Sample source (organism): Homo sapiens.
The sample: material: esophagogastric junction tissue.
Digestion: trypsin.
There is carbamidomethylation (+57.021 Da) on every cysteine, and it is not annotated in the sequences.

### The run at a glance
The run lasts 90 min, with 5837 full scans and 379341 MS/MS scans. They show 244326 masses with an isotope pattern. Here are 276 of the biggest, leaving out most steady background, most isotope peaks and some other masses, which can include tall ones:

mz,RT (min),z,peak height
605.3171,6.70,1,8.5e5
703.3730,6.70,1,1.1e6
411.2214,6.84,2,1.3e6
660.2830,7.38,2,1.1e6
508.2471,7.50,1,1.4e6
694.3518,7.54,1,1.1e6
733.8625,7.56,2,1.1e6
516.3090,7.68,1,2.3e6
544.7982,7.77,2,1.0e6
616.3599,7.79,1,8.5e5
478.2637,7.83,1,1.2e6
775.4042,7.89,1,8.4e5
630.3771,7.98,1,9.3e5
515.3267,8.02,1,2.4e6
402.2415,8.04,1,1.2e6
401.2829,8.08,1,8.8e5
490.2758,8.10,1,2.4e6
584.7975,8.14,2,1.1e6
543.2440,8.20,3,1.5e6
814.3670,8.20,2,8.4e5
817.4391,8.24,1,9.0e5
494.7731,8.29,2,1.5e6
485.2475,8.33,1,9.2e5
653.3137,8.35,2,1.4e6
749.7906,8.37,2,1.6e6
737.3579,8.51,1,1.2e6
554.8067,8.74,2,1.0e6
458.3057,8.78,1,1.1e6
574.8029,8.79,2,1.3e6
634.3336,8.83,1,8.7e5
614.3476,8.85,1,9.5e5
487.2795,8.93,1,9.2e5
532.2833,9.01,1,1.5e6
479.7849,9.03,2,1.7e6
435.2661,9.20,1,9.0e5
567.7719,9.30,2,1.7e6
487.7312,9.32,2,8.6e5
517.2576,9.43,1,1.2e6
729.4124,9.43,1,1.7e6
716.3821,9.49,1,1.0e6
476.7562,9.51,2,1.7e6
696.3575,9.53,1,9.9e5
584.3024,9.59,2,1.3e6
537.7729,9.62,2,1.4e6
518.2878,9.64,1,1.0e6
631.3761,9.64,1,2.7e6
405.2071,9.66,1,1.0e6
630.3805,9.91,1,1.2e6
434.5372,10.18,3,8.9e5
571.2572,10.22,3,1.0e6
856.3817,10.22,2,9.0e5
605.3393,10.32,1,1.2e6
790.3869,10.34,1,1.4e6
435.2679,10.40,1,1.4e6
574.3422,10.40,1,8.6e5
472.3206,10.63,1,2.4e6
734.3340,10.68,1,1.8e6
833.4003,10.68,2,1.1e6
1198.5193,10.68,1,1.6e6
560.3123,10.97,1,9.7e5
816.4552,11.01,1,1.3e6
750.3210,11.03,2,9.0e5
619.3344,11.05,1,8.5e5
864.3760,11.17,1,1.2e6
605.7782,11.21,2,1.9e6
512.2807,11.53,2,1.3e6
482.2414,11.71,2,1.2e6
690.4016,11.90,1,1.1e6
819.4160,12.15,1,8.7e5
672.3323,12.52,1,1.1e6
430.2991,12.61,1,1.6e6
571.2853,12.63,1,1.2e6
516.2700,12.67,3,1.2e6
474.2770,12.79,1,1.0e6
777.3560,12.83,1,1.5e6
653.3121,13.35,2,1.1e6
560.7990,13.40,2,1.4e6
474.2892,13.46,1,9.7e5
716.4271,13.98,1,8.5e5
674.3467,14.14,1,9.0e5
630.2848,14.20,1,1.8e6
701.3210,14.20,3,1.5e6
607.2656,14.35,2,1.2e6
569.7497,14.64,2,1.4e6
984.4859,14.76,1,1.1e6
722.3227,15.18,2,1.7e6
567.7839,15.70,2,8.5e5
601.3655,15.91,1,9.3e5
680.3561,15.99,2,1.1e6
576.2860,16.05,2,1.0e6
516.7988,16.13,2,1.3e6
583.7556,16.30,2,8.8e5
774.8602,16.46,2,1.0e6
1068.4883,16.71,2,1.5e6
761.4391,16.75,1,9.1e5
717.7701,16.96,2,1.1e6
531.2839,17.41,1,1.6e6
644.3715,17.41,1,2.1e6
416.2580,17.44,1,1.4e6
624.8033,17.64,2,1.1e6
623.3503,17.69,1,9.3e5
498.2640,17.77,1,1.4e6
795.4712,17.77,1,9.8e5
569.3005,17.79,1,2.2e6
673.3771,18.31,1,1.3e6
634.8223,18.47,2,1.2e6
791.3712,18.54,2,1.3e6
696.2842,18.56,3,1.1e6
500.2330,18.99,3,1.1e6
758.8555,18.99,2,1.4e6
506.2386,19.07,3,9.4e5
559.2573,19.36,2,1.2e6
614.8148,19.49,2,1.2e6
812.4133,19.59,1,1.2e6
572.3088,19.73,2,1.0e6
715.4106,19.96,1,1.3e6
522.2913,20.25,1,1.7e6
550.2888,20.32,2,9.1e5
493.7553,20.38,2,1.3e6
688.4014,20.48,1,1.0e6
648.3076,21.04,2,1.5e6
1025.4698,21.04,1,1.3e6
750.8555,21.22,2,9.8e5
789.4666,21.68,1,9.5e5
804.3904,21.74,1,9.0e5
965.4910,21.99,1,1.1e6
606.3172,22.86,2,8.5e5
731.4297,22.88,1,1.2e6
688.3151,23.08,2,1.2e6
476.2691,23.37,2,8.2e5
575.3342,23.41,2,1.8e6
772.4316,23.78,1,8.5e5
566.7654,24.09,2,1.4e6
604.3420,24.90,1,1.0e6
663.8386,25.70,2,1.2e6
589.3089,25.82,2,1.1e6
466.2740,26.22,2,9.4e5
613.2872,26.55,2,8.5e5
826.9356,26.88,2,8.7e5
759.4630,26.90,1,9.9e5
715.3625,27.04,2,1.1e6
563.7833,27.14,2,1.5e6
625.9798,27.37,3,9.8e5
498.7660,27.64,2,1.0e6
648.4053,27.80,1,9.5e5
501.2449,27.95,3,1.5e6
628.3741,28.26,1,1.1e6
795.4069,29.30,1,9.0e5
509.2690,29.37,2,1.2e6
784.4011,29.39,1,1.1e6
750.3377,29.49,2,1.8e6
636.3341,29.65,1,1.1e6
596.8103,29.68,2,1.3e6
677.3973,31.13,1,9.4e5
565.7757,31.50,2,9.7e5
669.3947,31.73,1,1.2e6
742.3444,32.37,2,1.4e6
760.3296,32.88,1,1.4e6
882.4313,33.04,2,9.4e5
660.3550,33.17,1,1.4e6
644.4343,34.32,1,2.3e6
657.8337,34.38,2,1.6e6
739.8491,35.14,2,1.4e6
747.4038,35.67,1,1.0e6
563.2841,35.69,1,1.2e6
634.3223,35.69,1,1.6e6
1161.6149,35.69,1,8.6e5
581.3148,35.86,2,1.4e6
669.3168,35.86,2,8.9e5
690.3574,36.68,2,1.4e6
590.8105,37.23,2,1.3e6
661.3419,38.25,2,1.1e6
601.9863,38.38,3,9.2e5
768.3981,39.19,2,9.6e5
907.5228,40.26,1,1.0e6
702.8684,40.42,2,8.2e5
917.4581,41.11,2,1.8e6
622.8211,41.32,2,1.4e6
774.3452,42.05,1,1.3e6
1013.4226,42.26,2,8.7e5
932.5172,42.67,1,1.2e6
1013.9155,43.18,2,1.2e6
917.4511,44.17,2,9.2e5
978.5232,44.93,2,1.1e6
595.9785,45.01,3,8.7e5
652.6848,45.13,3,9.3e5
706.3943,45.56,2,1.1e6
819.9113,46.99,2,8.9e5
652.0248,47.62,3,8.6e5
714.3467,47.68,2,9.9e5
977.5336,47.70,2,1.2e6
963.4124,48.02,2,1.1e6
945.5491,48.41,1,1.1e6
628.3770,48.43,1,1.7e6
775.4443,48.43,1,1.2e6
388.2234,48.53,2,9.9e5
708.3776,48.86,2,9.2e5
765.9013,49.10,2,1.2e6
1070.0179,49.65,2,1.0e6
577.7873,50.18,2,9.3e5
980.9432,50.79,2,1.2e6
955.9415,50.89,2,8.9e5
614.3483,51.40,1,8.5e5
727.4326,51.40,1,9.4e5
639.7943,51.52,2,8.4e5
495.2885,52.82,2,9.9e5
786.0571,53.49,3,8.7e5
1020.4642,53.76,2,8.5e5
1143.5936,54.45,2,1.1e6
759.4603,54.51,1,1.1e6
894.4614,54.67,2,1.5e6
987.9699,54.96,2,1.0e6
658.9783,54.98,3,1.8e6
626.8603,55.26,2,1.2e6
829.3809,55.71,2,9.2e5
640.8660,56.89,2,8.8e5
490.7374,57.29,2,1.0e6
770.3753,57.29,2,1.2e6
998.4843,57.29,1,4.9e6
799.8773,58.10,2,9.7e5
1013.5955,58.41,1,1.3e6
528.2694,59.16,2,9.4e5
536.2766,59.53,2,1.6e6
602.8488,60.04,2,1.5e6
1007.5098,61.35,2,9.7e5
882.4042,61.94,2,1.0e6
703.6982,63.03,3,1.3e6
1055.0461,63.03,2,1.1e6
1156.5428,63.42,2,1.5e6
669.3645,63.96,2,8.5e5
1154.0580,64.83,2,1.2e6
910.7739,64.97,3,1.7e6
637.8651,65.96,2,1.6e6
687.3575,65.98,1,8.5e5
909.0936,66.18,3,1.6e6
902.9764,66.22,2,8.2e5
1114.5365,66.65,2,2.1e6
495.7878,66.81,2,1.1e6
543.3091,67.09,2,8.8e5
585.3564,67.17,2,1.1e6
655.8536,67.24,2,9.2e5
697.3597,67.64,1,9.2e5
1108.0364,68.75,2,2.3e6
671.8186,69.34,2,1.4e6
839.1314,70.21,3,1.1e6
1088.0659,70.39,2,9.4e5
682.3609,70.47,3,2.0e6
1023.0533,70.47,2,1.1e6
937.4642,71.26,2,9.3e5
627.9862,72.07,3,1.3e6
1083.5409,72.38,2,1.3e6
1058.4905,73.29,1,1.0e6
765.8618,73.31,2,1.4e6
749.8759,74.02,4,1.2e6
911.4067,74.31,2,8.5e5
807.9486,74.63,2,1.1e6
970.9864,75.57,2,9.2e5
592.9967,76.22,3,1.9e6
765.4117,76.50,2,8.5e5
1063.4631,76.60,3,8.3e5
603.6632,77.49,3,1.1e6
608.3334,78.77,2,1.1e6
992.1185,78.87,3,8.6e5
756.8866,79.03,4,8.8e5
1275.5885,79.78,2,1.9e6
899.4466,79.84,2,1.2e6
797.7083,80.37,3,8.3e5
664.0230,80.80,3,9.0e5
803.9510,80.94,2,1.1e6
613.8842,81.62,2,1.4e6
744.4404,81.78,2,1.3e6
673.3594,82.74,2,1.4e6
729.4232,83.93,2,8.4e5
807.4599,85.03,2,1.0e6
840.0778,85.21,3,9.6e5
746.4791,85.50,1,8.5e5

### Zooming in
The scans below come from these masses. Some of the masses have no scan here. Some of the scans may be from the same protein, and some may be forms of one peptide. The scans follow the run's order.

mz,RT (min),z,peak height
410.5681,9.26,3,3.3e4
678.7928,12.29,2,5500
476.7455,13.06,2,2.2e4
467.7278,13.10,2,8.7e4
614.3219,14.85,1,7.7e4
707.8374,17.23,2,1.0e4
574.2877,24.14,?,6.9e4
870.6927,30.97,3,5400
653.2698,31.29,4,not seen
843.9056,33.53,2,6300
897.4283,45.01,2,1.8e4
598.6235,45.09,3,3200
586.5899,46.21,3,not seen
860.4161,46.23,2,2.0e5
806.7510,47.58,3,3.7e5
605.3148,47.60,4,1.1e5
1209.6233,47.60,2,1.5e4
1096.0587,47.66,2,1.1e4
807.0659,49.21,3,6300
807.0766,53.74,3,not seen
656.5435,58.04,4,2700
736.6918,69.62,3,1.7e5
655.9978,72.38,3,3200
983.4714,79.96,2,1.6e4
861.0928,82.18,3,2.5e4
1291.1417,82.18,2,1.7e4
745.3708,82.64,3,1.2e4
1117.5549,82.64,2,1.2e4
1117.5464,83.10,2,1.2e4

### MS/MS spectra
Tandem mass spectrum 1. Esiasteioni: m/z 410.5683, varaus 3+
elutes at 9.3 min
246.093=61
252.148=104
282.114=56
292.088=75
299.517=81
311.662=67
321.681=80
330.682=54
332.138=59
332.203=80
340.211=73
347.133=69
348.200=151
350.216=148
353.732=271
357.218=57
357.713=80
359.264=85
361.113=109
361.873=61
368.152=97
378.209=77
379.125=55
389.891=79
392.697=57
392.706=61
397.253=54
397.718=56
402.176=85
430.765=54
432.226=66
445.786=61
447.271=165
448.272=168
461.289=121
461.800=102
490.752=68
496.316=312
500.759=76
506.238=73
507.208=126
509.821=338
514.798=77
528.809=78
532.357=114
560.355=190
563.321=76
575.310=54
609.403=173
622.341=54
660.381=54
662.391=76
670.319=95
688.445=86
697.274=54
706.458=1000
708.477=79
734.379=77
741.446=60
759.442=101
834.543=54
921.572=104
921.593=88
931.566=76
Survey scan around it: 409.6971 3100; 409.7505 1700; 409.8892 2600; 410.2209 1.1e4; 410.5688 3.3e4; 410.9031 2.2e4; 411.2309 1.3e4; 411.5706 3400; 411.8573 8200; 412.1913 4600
Annotation:
mz,ion
359.264,y3
496.316,y4
609.403,y5
706.458,y6
353.732,y6²⁺
834.543,y7
921.593,y8
461.289,y8²⁺
509.821,y9²⁺
734.379,b7
292.088,b3-NH3
379.125,b4-NH3
506.238,b5-H2O
507.208,b5-NH3
348.200,int PLH
350.216,int LHV
447.271,int PLHV
560.355,int PLHVI
660.381,int PSKPLH
Match: N[Ammonia-loss]NPSKPLHVIK (prob. 0.35) or NN[Ammonia-loss]PSKPLHVIK (prob. 0.35)
Positional isomers that this scan does not fully resolve.

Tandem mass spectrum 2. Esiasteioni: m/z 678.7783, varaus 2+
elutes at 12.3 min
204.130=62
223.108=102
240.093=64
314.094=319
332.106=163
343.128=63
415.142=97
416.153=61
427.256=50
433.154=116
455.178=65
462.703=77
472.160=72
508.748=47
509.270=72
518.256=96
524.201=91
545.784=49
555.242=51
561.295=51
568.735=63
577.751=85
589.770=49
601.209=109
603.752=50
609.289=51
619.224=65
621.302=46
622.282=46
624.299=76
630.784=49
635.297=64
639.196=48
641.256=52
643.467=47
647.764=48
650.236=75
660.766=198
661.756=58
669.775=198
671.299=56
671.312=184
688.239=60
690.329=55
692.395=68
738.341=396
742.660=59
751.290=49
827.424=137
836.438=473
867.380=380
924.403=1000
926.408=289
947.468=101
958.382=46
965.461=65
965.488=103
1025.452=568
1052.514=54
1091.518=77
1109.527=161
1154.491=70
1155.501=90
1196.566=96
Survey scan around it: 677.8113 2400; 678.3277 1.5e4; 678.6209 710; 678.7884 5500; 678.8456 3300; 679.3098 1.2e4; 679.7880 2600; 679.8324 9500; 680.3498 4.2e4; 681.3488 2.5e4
Annotation:
mz,ion
204.130,y2
509.270,y5
624.299,y6
738.341,y7
867.380,y8
924.403,y9
462.703,y9²⁺
1025.452,y10
1154.491,y11
577.751,y11²⁺
332.106,b3
433.154,b4
619.224,b6
568.735,y11-H2O²⁺
314.094,b3-H2O
415.142,b4-H2O
472.160,b5-H2O
601.209,b6-H2O
669.775,precursor-H2O²⁺
1155.501,y11 isotope
Match: DSETGENDSFAGK (prob. 0.99)

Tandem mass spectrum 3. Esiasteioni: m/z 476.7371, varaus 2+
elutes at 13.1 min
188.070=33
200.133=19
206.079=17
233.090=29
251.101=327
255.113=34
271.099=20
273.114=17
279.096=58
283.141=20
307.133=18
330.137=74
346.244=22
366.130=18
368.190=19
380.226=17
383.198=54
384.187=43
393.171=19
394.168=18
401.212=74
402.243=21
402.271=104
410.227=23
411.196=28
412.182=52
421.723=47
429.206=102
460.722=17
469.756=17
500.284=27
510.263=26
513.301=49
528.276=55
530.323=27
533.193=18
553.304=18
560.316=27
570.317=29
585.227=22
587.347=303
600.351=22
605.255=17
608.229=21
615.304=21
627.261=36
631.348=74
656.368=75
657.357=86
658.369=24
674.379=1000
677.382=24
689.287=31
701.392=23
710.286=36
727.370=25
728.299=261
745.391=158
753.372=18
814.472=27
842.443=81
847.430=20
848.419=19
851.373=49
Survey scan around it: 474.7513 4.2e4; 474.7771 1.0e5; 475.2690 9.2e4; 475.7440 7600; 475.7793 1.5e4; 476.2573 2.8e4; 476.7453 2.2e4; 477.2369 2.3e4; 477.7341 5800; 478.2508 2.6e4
Annotation:
mz,ion
402.271,y4
530.323,y5
587.347,y6
674.379,y7
279.096,b2
366.130,b3
608.229,b6
513.301,y5-NH3
570.317,y6-NH3
656.368,y7-H2O
657.357,y7-NH3
533.193,b5-H2O
689.287,b7-H2O
251.101,a2
330.137,int SGQG
Match: DYSGQGVVK (prob. 0.99)

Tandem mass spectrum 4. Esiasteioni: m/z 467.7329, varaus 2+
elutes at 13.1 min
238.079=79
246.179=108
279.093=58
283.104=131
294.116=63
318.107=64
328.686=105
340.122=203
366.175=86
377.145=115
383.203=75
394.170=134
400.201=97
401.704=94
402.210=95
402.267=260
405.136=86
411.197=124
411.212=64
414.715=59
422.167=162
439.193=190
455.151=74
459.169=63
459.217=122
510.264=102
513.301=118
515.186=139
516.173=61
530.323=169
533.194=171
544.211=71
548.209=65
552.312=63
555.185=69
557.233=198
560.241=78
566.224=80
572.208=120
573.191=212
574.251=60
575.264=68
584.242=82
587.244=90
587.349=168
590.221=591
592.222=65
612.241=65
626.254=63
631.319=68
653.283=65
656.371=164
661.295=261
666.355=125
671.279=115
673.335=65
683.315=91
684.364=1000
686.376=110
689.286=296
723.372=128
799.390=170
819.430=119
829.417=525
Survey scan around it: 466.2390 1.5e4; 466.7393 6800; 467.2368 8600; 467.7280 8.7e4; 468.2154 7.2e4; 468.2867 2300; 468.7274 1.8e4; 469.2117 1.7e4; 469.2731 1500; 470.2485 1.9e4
Relative to scan 3, this peptide measures about 18.01 Da lighter. Recurring here: scan 3's b2, y4, y5 and y6. Moved by the same mass: scan 3's b6 to 590.221, y7 to 656.371.
Annotation:
mz,ion
246.179,y2
402.267,y4
530.323,y5
587.349,y6
656.371,y7
328.686,y7²⁺
819.430,y8
279.093,b2
405.136,b4
533.194,b5
590.221,b6
689.286,b7
513.301,y5-NH3
401.704,y8-NH3²⁺
515.186,b5-H2O
516.173,b5-NH3
572.208,b6-H2O
573.191,b6-NH3
671.279,b7-H2O
377.145,a4
459.217,precursor-NH3²⁺
Match: DYS[Dehydrated]GQGVVK (prob. 0.90)

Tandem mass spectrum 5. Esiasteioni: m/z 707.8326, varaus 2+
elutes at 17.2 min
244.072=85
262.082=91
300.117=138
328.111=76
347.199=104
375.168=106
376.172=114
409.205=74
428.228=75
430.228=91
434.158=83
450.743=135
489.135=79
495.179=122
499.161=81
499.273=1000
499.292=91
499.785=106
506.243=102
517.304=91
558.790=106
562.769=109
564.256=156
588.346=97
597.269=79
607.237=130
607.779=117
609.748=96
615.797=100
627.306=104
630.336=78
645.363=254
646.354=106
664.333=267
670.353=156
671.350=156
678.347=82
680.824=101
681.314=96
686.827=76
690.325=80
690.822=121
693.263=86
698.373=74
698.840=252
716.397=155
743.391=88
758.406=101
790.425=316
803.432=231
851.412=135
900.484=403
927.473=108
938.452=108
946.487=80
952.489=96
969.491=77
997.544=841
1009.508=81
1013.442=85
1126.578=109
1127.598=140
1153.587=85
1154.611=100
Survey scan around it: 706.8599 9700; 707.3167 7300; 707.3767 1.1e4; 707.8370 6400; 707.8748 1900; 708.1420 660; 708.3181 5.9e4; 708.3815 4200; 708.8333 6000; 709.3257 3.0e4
Annotation:
mz,ion
564.256,y6
790.425,y8
927.473,y9
615.797,y12²⁺
664.333,y13²⁺
300.117,b3
851.412,b8
938.452,b9
1009.508,b10
607.237,b6-H2O
698.840,precursor-H2O²⁺
Match: SPDSTHLLSASGDK (prob. 0.99)

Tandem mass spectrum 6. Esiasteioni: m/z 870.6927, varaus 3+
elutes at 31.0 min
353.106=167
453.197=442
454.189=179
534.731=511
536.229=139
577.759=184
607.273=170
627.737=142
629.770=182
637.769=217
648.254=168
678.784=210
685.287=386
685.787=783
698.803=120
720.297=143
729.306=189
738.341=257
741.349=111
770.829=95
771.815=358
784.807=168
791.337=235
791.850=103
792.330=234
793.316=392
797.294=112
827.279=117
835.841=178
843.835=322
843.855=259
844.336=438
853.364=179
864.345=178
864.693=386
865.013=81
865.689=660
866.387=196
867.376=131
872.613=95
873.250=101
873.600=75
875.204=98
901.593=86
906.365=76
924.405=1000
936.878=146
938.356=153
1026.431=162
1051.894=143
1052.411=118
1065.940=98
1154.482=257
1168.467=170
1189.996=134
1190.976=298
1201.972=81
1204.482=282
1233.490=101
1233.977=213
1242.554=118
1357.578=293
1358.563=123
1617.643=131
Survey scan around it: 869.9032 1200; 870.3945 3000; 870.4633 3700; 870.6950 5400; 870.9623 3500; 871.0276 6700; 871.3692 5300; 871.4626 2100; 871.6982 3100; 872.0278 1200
Relative to scan 2, the neutral mass is about 1253.51 Da heavier. Shared peaks include scan 2's y7, y8, y9, y11 and y11²⁺.
Annotation:
mz,ion
738.341,y7
867.376,y8
924.405,y9
1154.482,y11
577.759,y11²⁺
678.784,y13²⁺
771.815,y14²⁺
853.364,y15²⁺
1189.996,y21²⁺
791.337,b8
453.197,b9²⁺
534.731,b10²⁺
685.287,b12²⁺
793.316,b14²⁺
843.835,b15²⁺
936.878,b17²⁺
1168.467,b21²⁺
607.273,y6-NH3
454.189,y9-NH3²⁺
844.336,y15-H2O²⁺
1026.431,y18-H2O²⁺
720.297,b13-NH3²⁺
784.807,b14-NH3²⁺
864.693,precursor-H2O³⁺
865.013,precursor-NH3³⁺
Match: SGSHDGHINYWDSETGENDSFAGK (prob. 0.99)

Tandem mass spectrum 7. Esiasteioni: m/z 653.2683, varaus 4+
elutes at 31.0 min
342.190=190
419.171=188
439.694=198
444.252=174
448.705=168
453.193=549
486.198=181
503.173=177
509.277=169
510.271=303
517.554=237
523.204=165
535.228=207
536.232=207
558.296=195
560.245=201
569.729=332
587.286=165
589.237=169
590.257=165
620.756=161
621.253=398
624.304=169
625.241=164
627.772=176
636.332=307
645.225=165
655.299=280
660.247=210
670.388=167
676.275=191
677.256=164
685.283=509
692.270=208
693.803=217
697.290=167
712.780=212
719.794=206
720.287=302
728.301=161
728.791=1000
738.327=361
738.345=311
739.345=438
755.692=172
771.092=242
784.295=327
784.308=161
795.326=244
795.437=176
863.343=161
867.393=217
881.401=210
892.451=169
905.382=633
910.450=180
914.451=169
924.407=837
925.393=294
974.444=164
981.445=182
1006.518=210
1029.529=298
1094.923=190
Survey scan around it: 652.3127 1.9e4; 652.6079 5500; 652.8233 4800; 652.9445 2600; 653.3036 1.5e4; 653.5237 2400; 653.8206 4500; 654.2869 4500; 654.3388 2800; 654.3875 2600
The same neutral mass as scan 6, at another charge and at about the same time. Shared peaks include scan 6's b9²⁺, b12²⁺, y7, y8 and y9.
Annotation:
mz,ion
509.277,y5
624.304,y6
738.345,y7
867.393,y8
924.407,y9
905.382,b9
453.193,b9²⁺
627.772,b11²⁺
685.283,b12²⁺
728.791,b13²⁺
486.198,b13³⁺
1094.923,b20²⁺
660.247,b7-H2O
676.275,b12-H2O²⁺
719.794,b13-H2O²⁺
720.287,b13-NH3²⁺
784.308,b14-H2O²⁺
863.343,b16-H2O²⁺
Match: SGSHDGHINYWDSETGENDSFAGK (prob. 0.90)

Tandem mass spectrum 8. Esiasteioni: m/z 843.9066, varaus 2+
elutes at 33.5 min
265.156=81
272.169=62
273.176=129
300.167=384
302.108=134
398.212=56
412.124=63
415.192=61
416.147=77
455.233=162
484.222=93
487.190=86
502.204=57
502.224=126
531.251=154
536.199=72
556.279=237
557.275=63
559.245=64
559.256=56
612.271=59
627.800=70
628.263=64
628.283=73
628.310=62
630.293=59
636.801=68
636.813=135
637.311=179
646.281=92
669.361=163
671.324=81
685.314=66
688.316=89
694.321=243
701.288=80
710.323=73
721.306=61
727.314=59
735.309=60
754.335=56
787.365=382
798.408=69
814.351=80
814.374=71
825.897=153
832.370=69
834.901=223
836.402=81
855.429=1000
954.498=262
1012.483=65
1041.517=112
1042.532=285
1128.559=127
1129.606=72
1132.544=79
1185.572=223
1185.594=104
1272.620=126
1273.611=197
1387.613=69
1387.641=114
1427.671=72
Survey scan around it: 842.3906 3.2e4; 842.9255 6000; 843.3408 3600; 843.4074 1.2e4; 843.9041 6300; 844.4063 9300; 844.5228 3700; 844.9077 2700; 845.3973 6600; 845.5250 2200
Annotation:
mz,ion
398.212,y3
455.233,y4
556.279,y5
669.361,y6
798.408,y7
855.429,y8
954.498,y9
1041.517,y10
1128.559,y11
1185.594,y12
1272.620,y13
636.813,y13²⁺
1387.641,y14
694.321,y14²⁺
787.365,y15²⁺
300.167,b2
415.192,b3
502.224,b4
559.256,b5
646.281,b6
832.370,b8
627.800,y13-H2O²⁺
628.310,y13-NH3²⁺
685.314,y14-H2O²⁺
484.222,b4-H2O
628.263,b6-H2O
814.374,b8-H2O
531.251,a5
834.901,precursor-H2O²⁺
637.311,y13²⁺ isotope
Match: LWDSGSSVGEITGHNK (prob. 0.99)

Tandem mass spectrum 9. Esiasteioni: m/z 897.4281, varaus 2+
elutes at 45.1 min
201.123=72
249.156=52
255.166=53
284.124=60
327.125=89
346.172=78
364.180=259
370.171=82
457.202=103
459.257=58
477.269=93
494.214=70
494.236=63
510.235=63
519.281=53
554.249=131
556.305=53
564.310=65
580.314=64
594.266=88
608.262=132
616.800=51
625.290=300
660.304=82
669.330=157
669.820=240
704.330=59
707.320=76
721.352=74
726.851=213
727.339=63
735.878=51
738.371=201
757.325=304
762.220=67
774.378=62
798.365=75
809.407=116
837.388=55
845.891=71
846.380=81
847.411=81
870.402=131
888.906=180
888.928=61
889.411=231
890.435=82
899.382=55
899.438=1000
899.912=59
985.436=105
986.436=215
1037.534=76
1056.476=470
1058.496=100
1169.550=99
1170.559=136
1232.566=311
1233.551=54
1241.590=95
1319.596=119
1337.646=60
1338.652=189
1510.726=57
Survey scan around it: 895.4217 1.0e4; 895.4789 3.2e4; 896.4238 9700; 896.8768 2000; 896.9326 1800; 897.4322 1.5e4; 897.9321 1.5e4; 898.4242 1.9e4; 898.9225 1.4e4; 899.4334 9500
Annotation:
mz,ion
364.180,y3
594.266,y5
757.325,y6
870.402,y7
985.436,y8
1056.476,y9
1169.550,y10
1337.646,y12
669.330,y12²⁺
457.202,b4
554.249,b5
625.290,b6
738.371,b7
809.407,b8
1037.534,b10
608.262,b6-NH3
721.352,b7-NH3
888.906,precursor-NH3²⁺
889.411,precursor-NH3²⁺ isotope
1170.559,y10 isotope
Match: NIDNPALADIYTEHAH (prob. 0.99)

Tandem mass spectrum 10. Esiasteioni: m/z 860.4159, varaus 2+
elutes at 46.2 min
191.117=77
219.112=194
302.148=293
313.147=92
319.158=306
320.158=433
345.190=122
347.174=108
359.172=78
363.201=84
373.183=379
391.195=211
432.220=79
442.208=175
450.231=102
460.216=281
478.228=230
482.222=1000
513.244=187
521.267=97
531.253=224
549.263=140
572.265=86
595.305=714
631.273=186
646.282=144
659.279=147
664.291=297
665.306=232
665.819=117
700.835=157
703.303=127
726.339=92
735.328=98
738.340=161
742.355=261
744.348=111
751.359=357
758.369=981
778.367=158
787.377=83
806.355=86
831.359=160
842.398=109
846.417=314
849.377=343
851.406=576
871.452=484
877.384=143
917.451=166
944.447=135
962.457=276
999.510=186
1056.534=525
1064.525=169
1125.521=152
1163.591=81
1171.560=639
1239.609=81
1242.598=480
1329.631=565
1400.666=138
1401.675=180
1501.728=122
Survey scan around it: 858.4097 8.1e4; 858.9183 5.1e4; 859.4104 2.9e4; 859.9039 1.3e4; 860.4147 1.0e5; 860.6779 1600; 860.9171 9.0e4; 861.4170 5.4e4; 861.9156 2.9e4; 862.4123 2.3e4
Annotation:
mz,ion
319.158,y3
482.222,y4
595.305,y5
758.369,y6
871.452,y7
999.510,y8
1056.534,y9
1171.560,y10
1242.598,y11
1329.631,y12
1400.666,y13
700.835,y13²⁺
1501.728,y14
751.359,y14²⁺
219.112,b2
320.158,b3
391.195,b4
478.228,b5
549.263,b6
664.291,b7
849.377,b9
962.457,b10
1125.521,b11
1401.675,b13
742.355,y14-H2O²⁺
778.367,y15-NH3²⁺
302.148,b3-H2O
373.183,b4-H2O
460.216,b5-H2O
531.253,b6-H2O
646.282,b7-H2O
703.303,b8-H2O
831.359,b9-H2O
944.447,b10-H2O
191.117,a2
363.201,a4
450.231,a5
521.267,a6
851.406,precursor-H2O²⁺
Match: FATASADGQIYIYDGK (prob. 0.99)

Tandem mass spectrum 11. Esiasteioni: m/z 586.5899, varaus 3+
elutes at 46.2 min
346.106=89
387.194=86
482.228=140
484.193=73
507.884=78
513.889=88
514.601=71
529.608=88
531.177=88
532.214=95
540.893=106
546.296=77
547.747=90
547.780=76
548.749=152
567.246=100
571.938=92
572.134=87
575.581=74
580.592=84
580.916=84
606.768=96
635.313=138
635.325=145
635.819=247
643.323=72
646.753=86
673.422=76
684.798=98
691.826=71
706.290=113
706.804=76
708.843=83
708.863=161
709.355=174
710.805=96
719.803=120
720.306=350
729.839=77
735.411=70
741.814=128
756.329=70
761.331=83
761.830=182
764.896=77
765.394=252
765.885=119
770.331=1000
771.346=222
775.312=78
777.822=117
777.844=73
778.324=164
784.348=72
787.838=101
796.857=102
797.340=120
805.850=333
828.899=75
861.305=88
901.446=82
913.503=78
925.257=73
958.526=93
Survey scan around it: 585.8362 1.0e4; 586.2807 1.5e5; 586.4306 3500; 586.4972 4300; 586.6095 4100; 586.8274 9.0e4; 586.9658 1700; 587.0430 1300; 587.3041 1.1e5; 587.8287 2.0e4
Annotation: none
Match: no confident match

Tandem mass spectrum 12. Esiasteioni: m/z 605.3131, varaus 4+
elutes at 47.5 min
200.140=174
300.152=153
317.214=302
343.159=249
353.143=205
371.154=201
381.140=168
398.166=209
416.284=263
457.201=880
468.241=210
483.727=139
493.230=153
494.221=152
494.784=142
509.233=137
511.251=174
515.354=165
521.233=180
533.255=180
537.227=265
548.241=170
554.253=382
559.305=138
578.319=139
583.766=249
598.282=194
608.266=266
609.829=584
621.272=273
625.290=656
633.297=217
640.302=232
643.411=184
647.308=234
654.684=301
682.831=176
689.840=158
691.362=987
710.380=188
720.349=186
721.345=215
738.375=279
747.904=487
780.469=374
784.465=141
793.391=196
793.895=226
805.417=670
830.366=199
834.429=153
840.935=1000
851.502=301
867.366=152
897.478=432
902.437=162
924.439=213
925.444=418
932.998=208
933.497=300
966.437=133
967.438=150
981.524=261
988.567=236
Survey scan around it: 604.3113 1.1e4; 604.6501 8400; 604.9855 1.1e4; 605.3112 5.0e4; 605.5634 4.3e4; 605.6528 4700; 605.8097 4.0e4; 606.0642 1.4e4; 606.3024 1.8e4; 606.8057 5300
Relative to scan 9, this peptide measures about 624.38 Da heavier. Shared peaks include that scan's b4, b5, b6 and b7. Shifted by that mass, divided by the ion's charge: that scan's y3 to 988.567 (y9 here), y12²⁺ to 981.524 (y18²⁺ here).
Annotation:
mz,ion
317.214,y3
416.284,y4
515.354,y5
643.411,y6
780.469,y7
851.502,y8
988.567,y9
494.784,y9²⁺
559.305,y10²⁺
609.829,y11²⁺
691.362,y12²⁺
747.904,y13²⁺
805.417,y14²⁺
840.935,y15²⁺
897.478,y16²⁺
932.998,y17²⁺
981.524,y18²⁺
654.684,y18³⁺
343.159,b3
457.201,b4
554.253,b5
625.290,b6
738.375,b7
924.439,b9
537.227,b5-NH3
608.266,b6-NH3
721.345,b7-NH3
200.140,a2
710.380,a7
300.152,int LAD
398.166,int DNPA
468.241,int PALAD
493.230,int DIYT
933.497,y17²⁺ isotope
Match: NIDNPALADIYTEHAHQVVVAK (prob. 0.99)

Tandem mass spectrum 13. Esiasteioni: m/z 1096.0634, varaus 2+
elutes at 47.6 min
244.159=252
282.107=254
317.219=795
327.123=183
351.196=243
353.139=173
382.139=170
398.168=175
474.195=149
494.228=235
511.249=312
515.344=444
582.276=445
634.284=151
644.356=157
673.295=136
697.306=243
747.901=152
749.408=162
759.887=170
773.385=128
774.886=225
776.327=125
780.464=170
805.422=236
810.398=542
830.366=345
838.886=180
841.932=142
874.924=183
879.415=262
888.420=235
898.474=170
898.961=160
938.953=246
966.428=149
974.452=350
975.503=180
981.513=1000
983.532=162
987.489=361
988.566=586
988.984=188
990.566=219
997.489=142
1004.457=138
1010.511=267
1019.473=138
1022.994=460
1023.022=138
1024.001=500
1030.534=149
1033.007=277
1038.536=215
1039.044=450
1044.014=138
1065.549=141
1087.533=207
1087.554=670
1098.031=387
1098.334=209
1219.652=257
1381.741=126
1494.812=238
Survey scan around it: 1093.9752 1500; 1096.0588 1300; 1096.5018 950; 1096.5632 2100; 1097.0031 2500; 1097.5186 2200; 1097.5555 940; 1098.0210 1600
Against scan 12, this peptide measures about 227.11 Da lighter. Recurring here: that scan's y3, y7, y9, y13²⁺, y14²⁺ and y18²⁺. Shifted by that mass: scan 12's b6 to 398.168 (b4 here).
Annotation:
mz,ion
317.219,y3
780.464,y7
988.566,y9
1381.741,y12
1494.812,y13
747.901,y13²⁺
805.422,y14²⁺
981.513,y18²⁺
1038.536,y19²⁺
398.168,b4
511.249,b5
697.306,b7
810.398,b8
838.886,b15²⁺
888.420,b16²⁺
987.489,b18²⁺
1023.022,b19²⁺
494.228,b5-NH3
830.366,b15-NH3²⁺
879.415,b16-H2O²⁺
1087.554,precursor-NH3²⁺
1039.044,y19²⁺ isotope
Match: DNPALADIYTEHAHQVVVAK (prob. 0.99)

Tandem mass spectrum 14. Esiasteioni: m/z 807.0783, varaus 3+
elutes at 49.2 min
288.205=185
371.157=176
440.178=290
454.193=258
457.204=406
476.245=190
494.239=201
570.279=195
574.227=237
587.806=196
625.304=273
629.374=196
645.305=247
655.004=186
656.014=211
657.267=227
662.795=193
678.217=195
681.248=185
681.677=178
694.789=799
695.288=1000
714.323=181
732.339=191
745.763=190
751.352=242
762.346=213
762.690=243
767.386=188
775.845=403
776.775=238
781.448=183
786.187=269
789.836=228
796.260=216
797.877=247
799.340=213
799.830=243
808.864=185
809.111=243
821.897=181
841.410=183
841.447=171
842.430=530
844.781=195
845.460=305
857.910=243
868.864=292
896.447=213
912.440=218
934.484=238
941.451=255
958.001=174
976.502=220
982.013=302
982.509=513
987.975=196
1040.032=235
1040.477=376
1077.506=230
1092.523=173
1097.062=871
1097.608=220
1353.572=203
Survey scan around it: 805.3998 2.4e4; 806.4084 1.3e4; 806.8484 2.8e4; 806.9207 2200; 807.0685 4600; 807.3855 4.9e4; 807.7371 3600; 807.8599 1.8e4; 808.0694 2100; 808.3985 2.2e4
Annotation: none
Match: no reliable match

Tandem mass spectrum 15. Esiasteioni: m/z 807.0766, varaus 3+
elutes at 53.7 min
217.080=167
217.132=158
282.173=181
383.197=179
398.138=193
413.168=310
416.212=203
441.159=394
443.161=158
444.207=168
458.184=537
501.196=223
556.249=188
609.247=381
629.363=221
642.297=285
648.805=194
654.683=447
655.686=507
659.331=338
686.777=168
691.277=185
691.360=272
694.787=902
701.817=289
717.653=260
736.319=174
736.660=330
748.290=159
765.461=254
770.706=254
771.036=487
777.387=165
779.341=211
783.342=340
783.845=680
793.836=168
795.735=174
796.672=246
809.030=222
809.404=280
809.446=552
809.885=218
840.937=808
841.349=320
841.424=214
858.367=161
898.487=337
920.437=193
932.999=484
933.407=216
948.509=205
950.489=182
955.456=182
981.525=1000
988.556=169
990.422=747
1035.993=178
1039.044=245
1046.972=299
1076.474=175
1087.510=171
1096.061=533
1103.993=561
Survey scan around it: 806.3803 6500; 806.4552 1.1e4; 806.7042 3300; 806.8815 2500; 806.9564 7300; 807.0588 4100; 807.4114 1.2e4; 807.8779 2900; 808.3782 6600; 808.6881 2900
Compared with scan 12, the neutral mass is about 0.98 Da heavier. Recurring here: scan 12's y9, y12²⁺, y15²⁺, y17²⁺ and y18²⁺. Moved by the same mass: scan 12's b4 to 458.184.
Annotation:
mz,ion
988.556,y9
691.360,y12²⁺
840.937,y15²⁺
932.999,y17²⁺
981.525,y18²⁺
1096.061,y20²⁺
458.184,b4
441.159,b4-NH3
609.247,b6-NH3
Match: N[Deamidated]IDNPALADIYTEHAHQVVVAK (prob. 0.65) or NIDN[Deamidated]PALADIYTEHAHQVVVAK (prob. 0.10)
Positional isomers that this scan does not fully resolve.

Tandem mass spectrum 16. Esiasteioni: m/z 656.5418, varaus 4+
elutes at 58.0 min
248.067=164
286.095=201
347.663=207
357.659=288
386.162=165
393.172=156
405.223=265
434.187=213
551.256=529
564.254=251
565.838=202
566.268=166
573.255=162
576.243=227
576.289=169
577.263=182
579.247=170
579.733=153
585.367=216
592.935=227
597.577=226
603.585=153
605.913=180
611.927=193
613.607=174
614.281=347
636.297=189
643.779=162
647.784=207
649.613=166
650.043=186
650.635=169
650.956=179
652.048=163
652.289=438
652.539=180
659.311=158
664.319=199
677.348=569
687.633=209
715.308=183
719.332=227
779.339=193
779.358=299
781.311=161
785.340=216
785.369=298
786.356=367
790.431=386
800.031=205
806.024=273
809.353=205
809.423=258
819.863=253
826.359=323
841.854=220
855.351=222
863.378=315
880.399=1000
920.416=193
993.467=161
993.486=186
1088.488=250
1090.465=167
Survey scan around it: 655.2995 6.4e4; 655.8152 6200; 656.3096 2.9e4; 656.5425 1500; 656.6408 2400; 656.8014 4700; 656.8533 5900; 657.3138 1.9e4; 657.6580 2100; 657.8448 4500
Annotation: none
Match: no reliable match

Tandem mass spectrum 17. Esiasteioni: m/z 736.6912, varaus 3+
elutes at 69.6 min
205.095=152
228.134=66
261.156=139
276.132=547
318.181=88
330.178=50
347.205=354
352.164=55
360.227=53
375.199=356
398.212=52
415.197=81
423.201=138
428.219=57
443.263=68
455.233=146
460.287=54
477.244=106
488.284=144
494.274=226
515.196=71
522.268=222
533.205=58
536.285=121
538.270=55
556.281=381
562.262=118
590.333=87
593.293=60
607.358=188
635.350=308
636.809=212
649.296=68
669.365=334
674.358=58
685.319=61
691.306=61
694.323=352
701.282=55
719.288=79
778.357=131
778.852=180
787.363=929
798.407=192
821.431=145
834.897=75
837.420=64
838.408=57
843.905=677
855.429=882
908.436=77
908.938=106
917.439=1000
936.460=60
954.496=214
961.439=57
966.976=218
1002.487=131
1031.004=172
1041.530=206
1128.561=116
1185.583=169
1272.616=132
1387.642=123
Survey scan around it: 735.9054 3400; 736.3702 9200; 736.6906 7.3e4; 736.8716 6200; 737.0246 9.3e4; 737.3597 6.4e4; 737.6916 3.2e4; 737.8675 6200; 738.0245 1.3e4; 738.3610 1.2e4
Relative to scan 8, this peptide measures about 521.25 Da heavier. Shared peaks include scan 8's y10, y11, y12, y13, y13²⁺, y14, y14²⁺ and y15²⁺. Moved by the same mass: that scan's b2 to 821.431 (b7 here), b3 to 936.460 (b8 here).
Annotation:
mz,ion
261.156,y2
398.212,y3
455.233,y4
556.281,y5
669.365,y6
798.407,y7
855.429,y8
428.219,y8²⁺
954.496,y9
1041.530,y10
1128.561,y11
1185.583,y12
593.293,y12²⁺
1272.616,y13
636.809,y13²⁺
1387.642,y14
694.323,y14²⁺
787.363,y15²⁺
843.905,y16²⁺
917.439,y17²⁺
966.976,y18²⁺
1002.487,y19²⁺
1031.004,y20²⁺
205.095,b2
276.132,b3
375.199,b4
522.268,b5
635.350,b6
821.431,b7
936.460,b8
538.270,y5-H2O
837.420,y8-H2O
838.408,y8-NH3
685.319,y14-H2O²⁺
778.357,y15-H2O²⁺
778.852,y15-NH3²⁺
834.897,y16-H2O²⁺
908.436,y17-H2O²⁺
347.205,a4
494.274,a5
607.358,a6
228.134,int GAV
318.181,int AVF
360.227,int VFL
415.197,int LWD
562.262,int FLWD
908.938,y17-H2O²⁺ isotope
Match: FGAVFLWDSGSSVGEITGHNK (prob. 0.99)

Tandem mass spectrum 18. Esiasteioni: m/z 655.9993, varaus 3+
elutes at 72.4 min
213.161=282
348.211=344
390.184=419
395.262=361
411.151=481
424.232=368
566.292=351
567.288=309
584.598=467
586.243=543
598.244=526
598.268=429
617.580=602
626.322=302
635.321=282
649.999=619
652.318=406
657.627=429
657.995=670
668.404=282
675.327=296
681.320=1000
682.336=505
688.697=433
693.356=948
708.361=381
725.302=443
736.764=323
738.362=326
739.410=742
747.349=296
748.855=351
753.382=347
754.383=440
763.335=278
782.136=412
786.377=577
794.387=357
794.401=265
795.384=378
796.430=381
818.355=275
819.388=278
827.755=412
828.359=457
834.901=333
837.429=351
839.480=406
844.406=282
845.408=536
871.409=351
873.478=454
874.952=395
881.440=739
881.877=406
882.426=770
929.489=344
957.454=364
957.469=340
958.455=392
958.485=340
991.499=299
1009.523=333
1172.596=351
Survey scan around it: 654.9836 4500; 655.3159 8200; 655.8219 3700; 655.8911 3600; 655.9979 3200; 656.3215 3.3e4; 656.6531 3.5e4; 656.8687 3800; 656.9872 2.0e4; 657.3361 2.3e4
Annotation:
mz,ion
681.320,y5
794.401,y6
957.469,y7
566.292,b5
1009.523,b10
1172.596,b11
424.232,b8-H2O²⁺
649.999,precursor-H2O³⁺
Match: DHLLSVSLSGYIN[Deamidated]YLDR (prob. 0.60)

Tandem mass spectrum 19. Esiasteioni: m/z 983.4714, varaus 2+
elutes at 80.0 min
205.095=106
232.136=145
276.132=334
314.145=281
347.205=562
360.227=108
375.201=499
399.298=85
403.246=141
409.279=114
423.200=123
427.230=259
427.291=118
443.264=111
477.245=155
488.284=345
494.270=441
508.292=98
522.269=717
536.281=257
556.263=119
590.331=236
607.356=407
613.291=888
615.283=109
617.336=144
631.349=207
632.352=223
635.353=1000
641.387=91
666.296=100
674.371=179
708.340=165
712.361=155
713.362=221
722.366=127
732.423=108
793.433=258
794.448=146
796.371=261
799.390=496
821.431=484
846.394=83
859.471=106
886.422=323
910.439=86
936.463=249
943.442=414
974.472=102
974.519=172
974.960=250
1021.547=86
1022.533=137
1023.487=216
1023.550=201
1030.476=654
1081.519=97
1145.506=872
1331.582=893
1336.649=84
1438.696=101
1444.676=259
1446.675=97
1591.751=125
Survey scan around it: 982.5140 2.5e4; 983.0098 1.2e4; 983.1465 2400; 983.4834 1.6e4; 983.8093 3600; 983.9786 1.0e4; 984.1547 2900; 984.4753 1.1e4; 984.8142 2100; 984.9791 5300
Relative to scan 17, this peptide measures about 242.12 Da lighter. Recurring here: scan 17's b2, b3, b4, b5, b6, b7 and b8. Shifted by that mass: scan 17's y8 to 613.291 (y6 here), y9 to 712.361 (y7 here), y10 to 799.390 (y8 here), y11 to 886.422 (y9 here), y12 to 943.442 (y10 here).
Annotation:
mz,ion
314.145,y3
427.230,y4
613.291,y6
712.361,y7
799.390,y8
886.422,y9
943.442,y10
1030.476,y11
1145.506,y12
1331.582,y13
666.296,y13²⁺
1444.676,y14
1591.751,y15
796.371,y15²⁺
205.095,b2
276.132,b3
375.201,b4
522.269,b5
635.353,b6
821.431,b7
936.463,b8
1023.487,b9
617.336,b6-H2O
347.205,a4
607.356,a6
793.433,a7
974.472,precursor-H2O²⁺
974.960,precursor-NH3²⁺
360.227,int VFL
Match: FGAVFLWDSGSSVGEITGH (prob. 0.99)

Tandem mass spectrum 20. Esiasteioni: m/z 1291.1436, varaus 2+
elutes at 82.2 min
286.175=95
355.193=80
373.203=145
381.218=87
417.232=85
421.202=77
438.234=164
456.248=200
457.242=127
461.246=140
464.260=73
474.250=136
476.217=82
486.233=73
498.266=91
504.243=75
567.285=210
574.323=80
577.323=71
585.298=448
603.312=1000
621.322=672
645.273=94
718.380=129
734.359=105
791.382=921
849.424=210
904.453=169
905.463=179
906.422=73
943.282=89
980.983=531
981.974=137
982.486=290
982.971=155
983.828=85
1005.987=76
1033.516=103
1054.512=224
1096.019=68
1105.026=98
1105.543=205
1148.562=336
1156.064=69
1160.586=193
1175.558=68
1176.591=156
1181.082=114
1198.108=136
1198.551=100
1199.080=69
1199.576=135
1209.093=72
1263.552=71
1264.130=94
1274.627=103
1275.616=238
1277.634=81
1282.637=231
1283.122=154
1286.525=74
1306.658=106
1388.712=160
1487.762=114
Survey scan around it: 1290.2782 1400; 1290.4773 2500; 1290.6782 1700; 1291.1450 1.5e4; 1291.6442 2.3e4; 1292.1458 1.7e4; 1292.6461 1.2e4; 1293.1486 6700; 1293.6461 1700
Annotation:
mz,ion
461.246,y3
734.359,y5
791.382,y6
1160.586,y9
1275.616,y10
1388.712,y11
1487.762,y12
980.983,y17²⁺
1054.512,y18²⁺
1105.026,y19²⁺
1148.562,y20²⁺
1198.108,y21²⁺
286.175,b3
373.203,b4
474.250,b5
621.322,b6
718.380,b7
849.424,b8
906.422,b9
1306.658,b13
1096.019,y19-H2O²⁺
355.193,b4-H2O
456.248,b5-H2O
603.312,b6-H2O
1175.558,b12-H2O
1282.637,precursor-NH3²⁺
Match: SVVSTFPMGSTVLDQQLGCLWQK (prob. 0.99)

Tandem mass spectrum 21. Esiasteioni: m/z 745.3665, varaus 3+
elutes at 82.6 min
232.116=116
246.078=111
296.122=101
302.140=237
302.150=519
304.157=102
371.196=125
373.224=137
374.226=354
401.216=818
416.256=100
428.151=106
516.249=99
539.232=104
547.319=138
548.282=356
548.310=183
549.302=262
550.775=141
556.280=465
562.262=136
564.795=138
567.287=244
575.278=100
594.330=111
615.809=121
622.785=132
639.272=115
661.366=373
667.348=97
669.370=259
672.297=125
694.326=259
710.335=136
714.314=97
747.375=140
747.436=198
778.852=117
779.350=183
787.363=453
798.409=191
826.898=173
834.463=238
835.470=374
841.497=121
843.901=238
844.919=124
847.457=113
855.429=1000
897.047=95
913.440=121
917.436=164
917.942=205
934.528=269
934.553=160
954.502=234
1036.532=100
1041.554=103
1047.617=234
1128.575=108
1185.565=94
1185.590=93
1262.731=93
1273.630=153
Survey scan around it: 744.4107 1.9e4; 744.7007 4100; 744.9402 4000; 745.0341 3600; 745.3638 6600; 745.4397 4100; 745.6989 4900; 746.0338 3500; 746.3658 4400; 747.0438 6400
Compared with scan 17, this peptide measures about 26.03 Da heavier. Shared peaks include that scan's y8, y9, y11, y12, y14²⁺, y15²⁺, y16²⁺ and y17²⁺. Moved by the same mass: scan 17's b3 to 302.150, b4 to 401.216, b5 to 548.282, b6 to 661.366, b7 to 847.457.
Annotation:
mz,ion
556.280,y5
669.370,y6
798.409,y7
855.429,y8
954.502,y9
1128.575,y11
564.795,y11²⁺
1185.590,y12
694.326,y14²⁺
787.363,y15²⁺
843.901,y16²⁺
917.436,y17²⁺
302.150,b3
401.216,b4
548.282,b5
661.366,b6
847.457,b7
778.852,y15-NH3²⁺
373.224,a4
562.262,int FLWD
779.350,y15-NH3²⁺ isotope
917.942,y17²⁺ isotope
Match: [Delta:H(2)C(2)]-FGAVFLWDSGSSVGEITGHNK (prob. 0.90)

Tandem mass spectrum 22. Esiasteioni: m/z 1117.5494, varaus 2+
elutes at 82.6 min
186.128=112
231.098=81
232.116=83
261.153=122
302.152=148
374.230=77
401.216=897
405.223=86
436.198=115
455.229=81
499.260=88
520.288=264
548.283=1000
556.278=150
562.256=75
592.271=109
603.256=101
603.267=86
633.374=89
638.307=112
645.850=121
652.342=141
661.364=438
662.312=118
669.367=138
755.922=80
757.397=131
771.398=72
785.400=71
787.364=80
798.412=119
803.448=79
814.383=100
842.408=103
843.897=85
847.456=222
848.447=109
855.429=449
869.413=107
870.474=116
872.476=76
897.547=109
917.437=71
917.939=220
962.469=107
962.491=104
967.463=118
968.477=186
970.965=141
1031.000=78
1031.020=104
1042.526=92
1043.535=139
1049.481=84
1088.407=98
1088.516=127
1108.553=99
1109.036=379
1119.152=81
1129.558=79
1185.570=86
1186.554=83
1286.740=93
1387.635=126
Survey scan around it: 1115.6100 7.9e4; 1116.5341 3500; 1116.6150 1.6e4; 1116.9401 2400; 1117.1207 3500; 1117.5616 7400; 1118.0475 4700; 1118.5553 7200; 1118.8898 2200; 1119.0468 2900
Same neutral mass as scan 21, at another charge and at about the same time. Shared peaks include scan 21's y5, y6, y7, y8, y12, y15²⁺, y16²⁺ and y17²⁺.
Annotation:
mz,ion
261.153,y2
455.229,y4
556.278,y5
669.367,y6
798.412,y7
855.429,y8
1185.570,y12
1387.635,y14
787.364,y15²⁺
843.897,y16²⁺
917.437,y17²⁺
1031.000,y20²⁺
302.152,b3
401.216,b4
548.283,b5
661.364,b6
847.456,b7
962.469,b8
652.342,y6-NH3
1088.516,b10-H2O
520.288,a5
633.374,a6
1108.553,precursor-H2O²⁺
1109.036,precursor-NH3²⁺
Match: [Delta:H(2)C(2)]-FGAVFLWDSGSSVGEITGHNK (prob. 0.90)

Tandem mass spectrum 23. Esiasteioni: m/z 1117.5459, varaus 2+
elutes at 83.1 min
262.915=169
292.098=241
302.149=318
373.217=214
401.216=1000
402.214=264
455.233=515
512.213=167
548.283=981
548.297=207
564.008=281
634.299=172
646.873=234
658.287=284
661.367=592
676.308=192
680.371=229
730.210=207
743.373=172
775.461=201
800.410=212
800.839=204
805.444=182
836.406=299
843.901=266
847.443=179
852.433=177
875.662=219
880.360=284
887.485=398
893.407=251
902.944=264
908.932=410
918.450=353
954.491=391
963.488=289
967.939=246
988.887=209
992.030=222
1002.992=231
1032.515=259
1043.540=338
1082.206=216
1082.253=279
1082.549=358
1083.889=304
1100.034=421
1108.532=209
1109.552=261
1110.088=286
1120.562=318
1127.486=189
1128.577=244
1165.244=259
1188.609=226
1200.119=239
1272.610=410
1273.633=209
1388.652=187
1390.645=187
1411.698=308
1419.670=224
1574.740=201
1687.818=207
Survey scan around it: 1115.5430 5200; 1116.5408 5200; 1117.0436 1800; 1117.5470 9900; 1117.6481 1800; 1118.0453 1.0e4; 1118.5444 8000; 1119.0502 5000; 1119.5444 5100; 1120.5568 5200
Annotation:
mz,ion
455.233,y4
954.491,y9
1272.610,y13
843.901,y16²⁺
302.149,b3
401.216,b4
548.283,b5
661.367,b6
847.443,b7
1108.532,precursor-H2O²⁺
Match: [Delta:H(2)C(2)]-FGAVFLWDSGSSVGEITGHNK (prob. 0.40)

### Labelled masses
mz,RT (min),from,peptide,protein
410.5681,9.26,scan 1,N[Ammonia-loss]NPSKPLHVIK (only a guess),"WDR1, if the peptide is right"
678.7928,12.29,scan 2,DSETGENDSFAGK,WDR1
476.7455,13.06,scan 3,DYSGQGVVK,WDR1
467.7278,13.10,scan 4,DYS[Dehydrated]GQGVVK,WDR1
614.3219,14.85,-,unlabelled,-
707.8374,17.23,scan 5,SPDSTHLLSASGDK,WDR1
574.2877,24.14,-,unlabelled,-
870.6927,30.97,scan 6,SGSHDGHINYWDSETGENDSFAGK,WDR1
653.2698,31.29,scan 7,SGSHDGHINYWDSETGENDSFAGK,WDR1
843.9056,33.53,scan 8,LWDSGSSVGEITGHNK,WDR1
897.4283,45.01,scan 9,NIDNPALADIYTEHAH,WDR1
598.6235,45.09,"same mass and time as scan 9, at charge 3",NIDNPALADIYTEHAH,WDR1
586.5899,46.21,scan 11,unlabelled,-
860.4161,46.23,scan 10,FATASADGQIYIYDGK,WDR1
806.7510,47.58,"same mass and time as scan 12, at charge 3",NIDNPALADIYTEHAHQVVVAK,WDR1
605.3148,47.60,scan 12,NIDNPALADIYTEHAHQVVVAK,WDR1
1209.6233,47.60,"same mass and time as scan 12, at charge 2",NIDNPALADIYTEHAHQVVVAK,WDR1
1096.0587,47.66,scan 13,DNPALADIYTEHAHQVVVAK,WDR1
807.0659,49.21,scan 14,unlabelled,-
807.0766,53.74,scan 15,N[Deamidated]IDNPALADIYTEHAHQVVVAK (uncertain),"WDR1, if the peptide is right"
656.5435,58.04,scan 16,unlabelled,-
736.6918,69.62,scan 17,FGAVFLWDSGSSVGEITGHNK,WDR1
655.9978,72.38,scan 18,DHLLSVSLSGYIN[Deamidated]YLDR (uncertain),"WDR1, if the peptide is right"
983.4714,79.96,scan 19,FGAVFLWDSGSSVGEITGH,WDR1
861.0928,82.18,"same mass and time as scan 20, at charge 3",SVVSTFPMGSTVLDQQLGCLWQK,WDR1
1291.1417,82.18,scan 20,SVVSTFPMGSTVLDQQLGCLWQK,WDR1
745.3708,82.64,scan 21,[Delta:H(2)C(2)]-FGAVFLWDSGSSVGEITGHNK,WDR1
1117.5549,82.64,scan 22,[Delta:H(2)C(2)]-FGAVFLWDSGSSVGEITGHNK,WDR1
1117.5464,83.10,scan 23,[Delta:H(2)C(2)]-FGAVFLWDSGSSVGEITGHNK (only a guess),"WDR1, if the peptide is right"

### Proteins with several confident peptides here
- Scans 2, 3, 4, 5, 6, 7, 8, 9, 10, 12, 13, 17, 19, 20, 21 and 22: 12 peptides of WD repeat-containing protein 1 (WDR1, O75083). These scans cover residues 44-65, 127-147, 204-219, 243-256, 267-289, 339-362 and 397-405 of its 606 residues. Scans 1, 15, 18 and 23 may belong here too.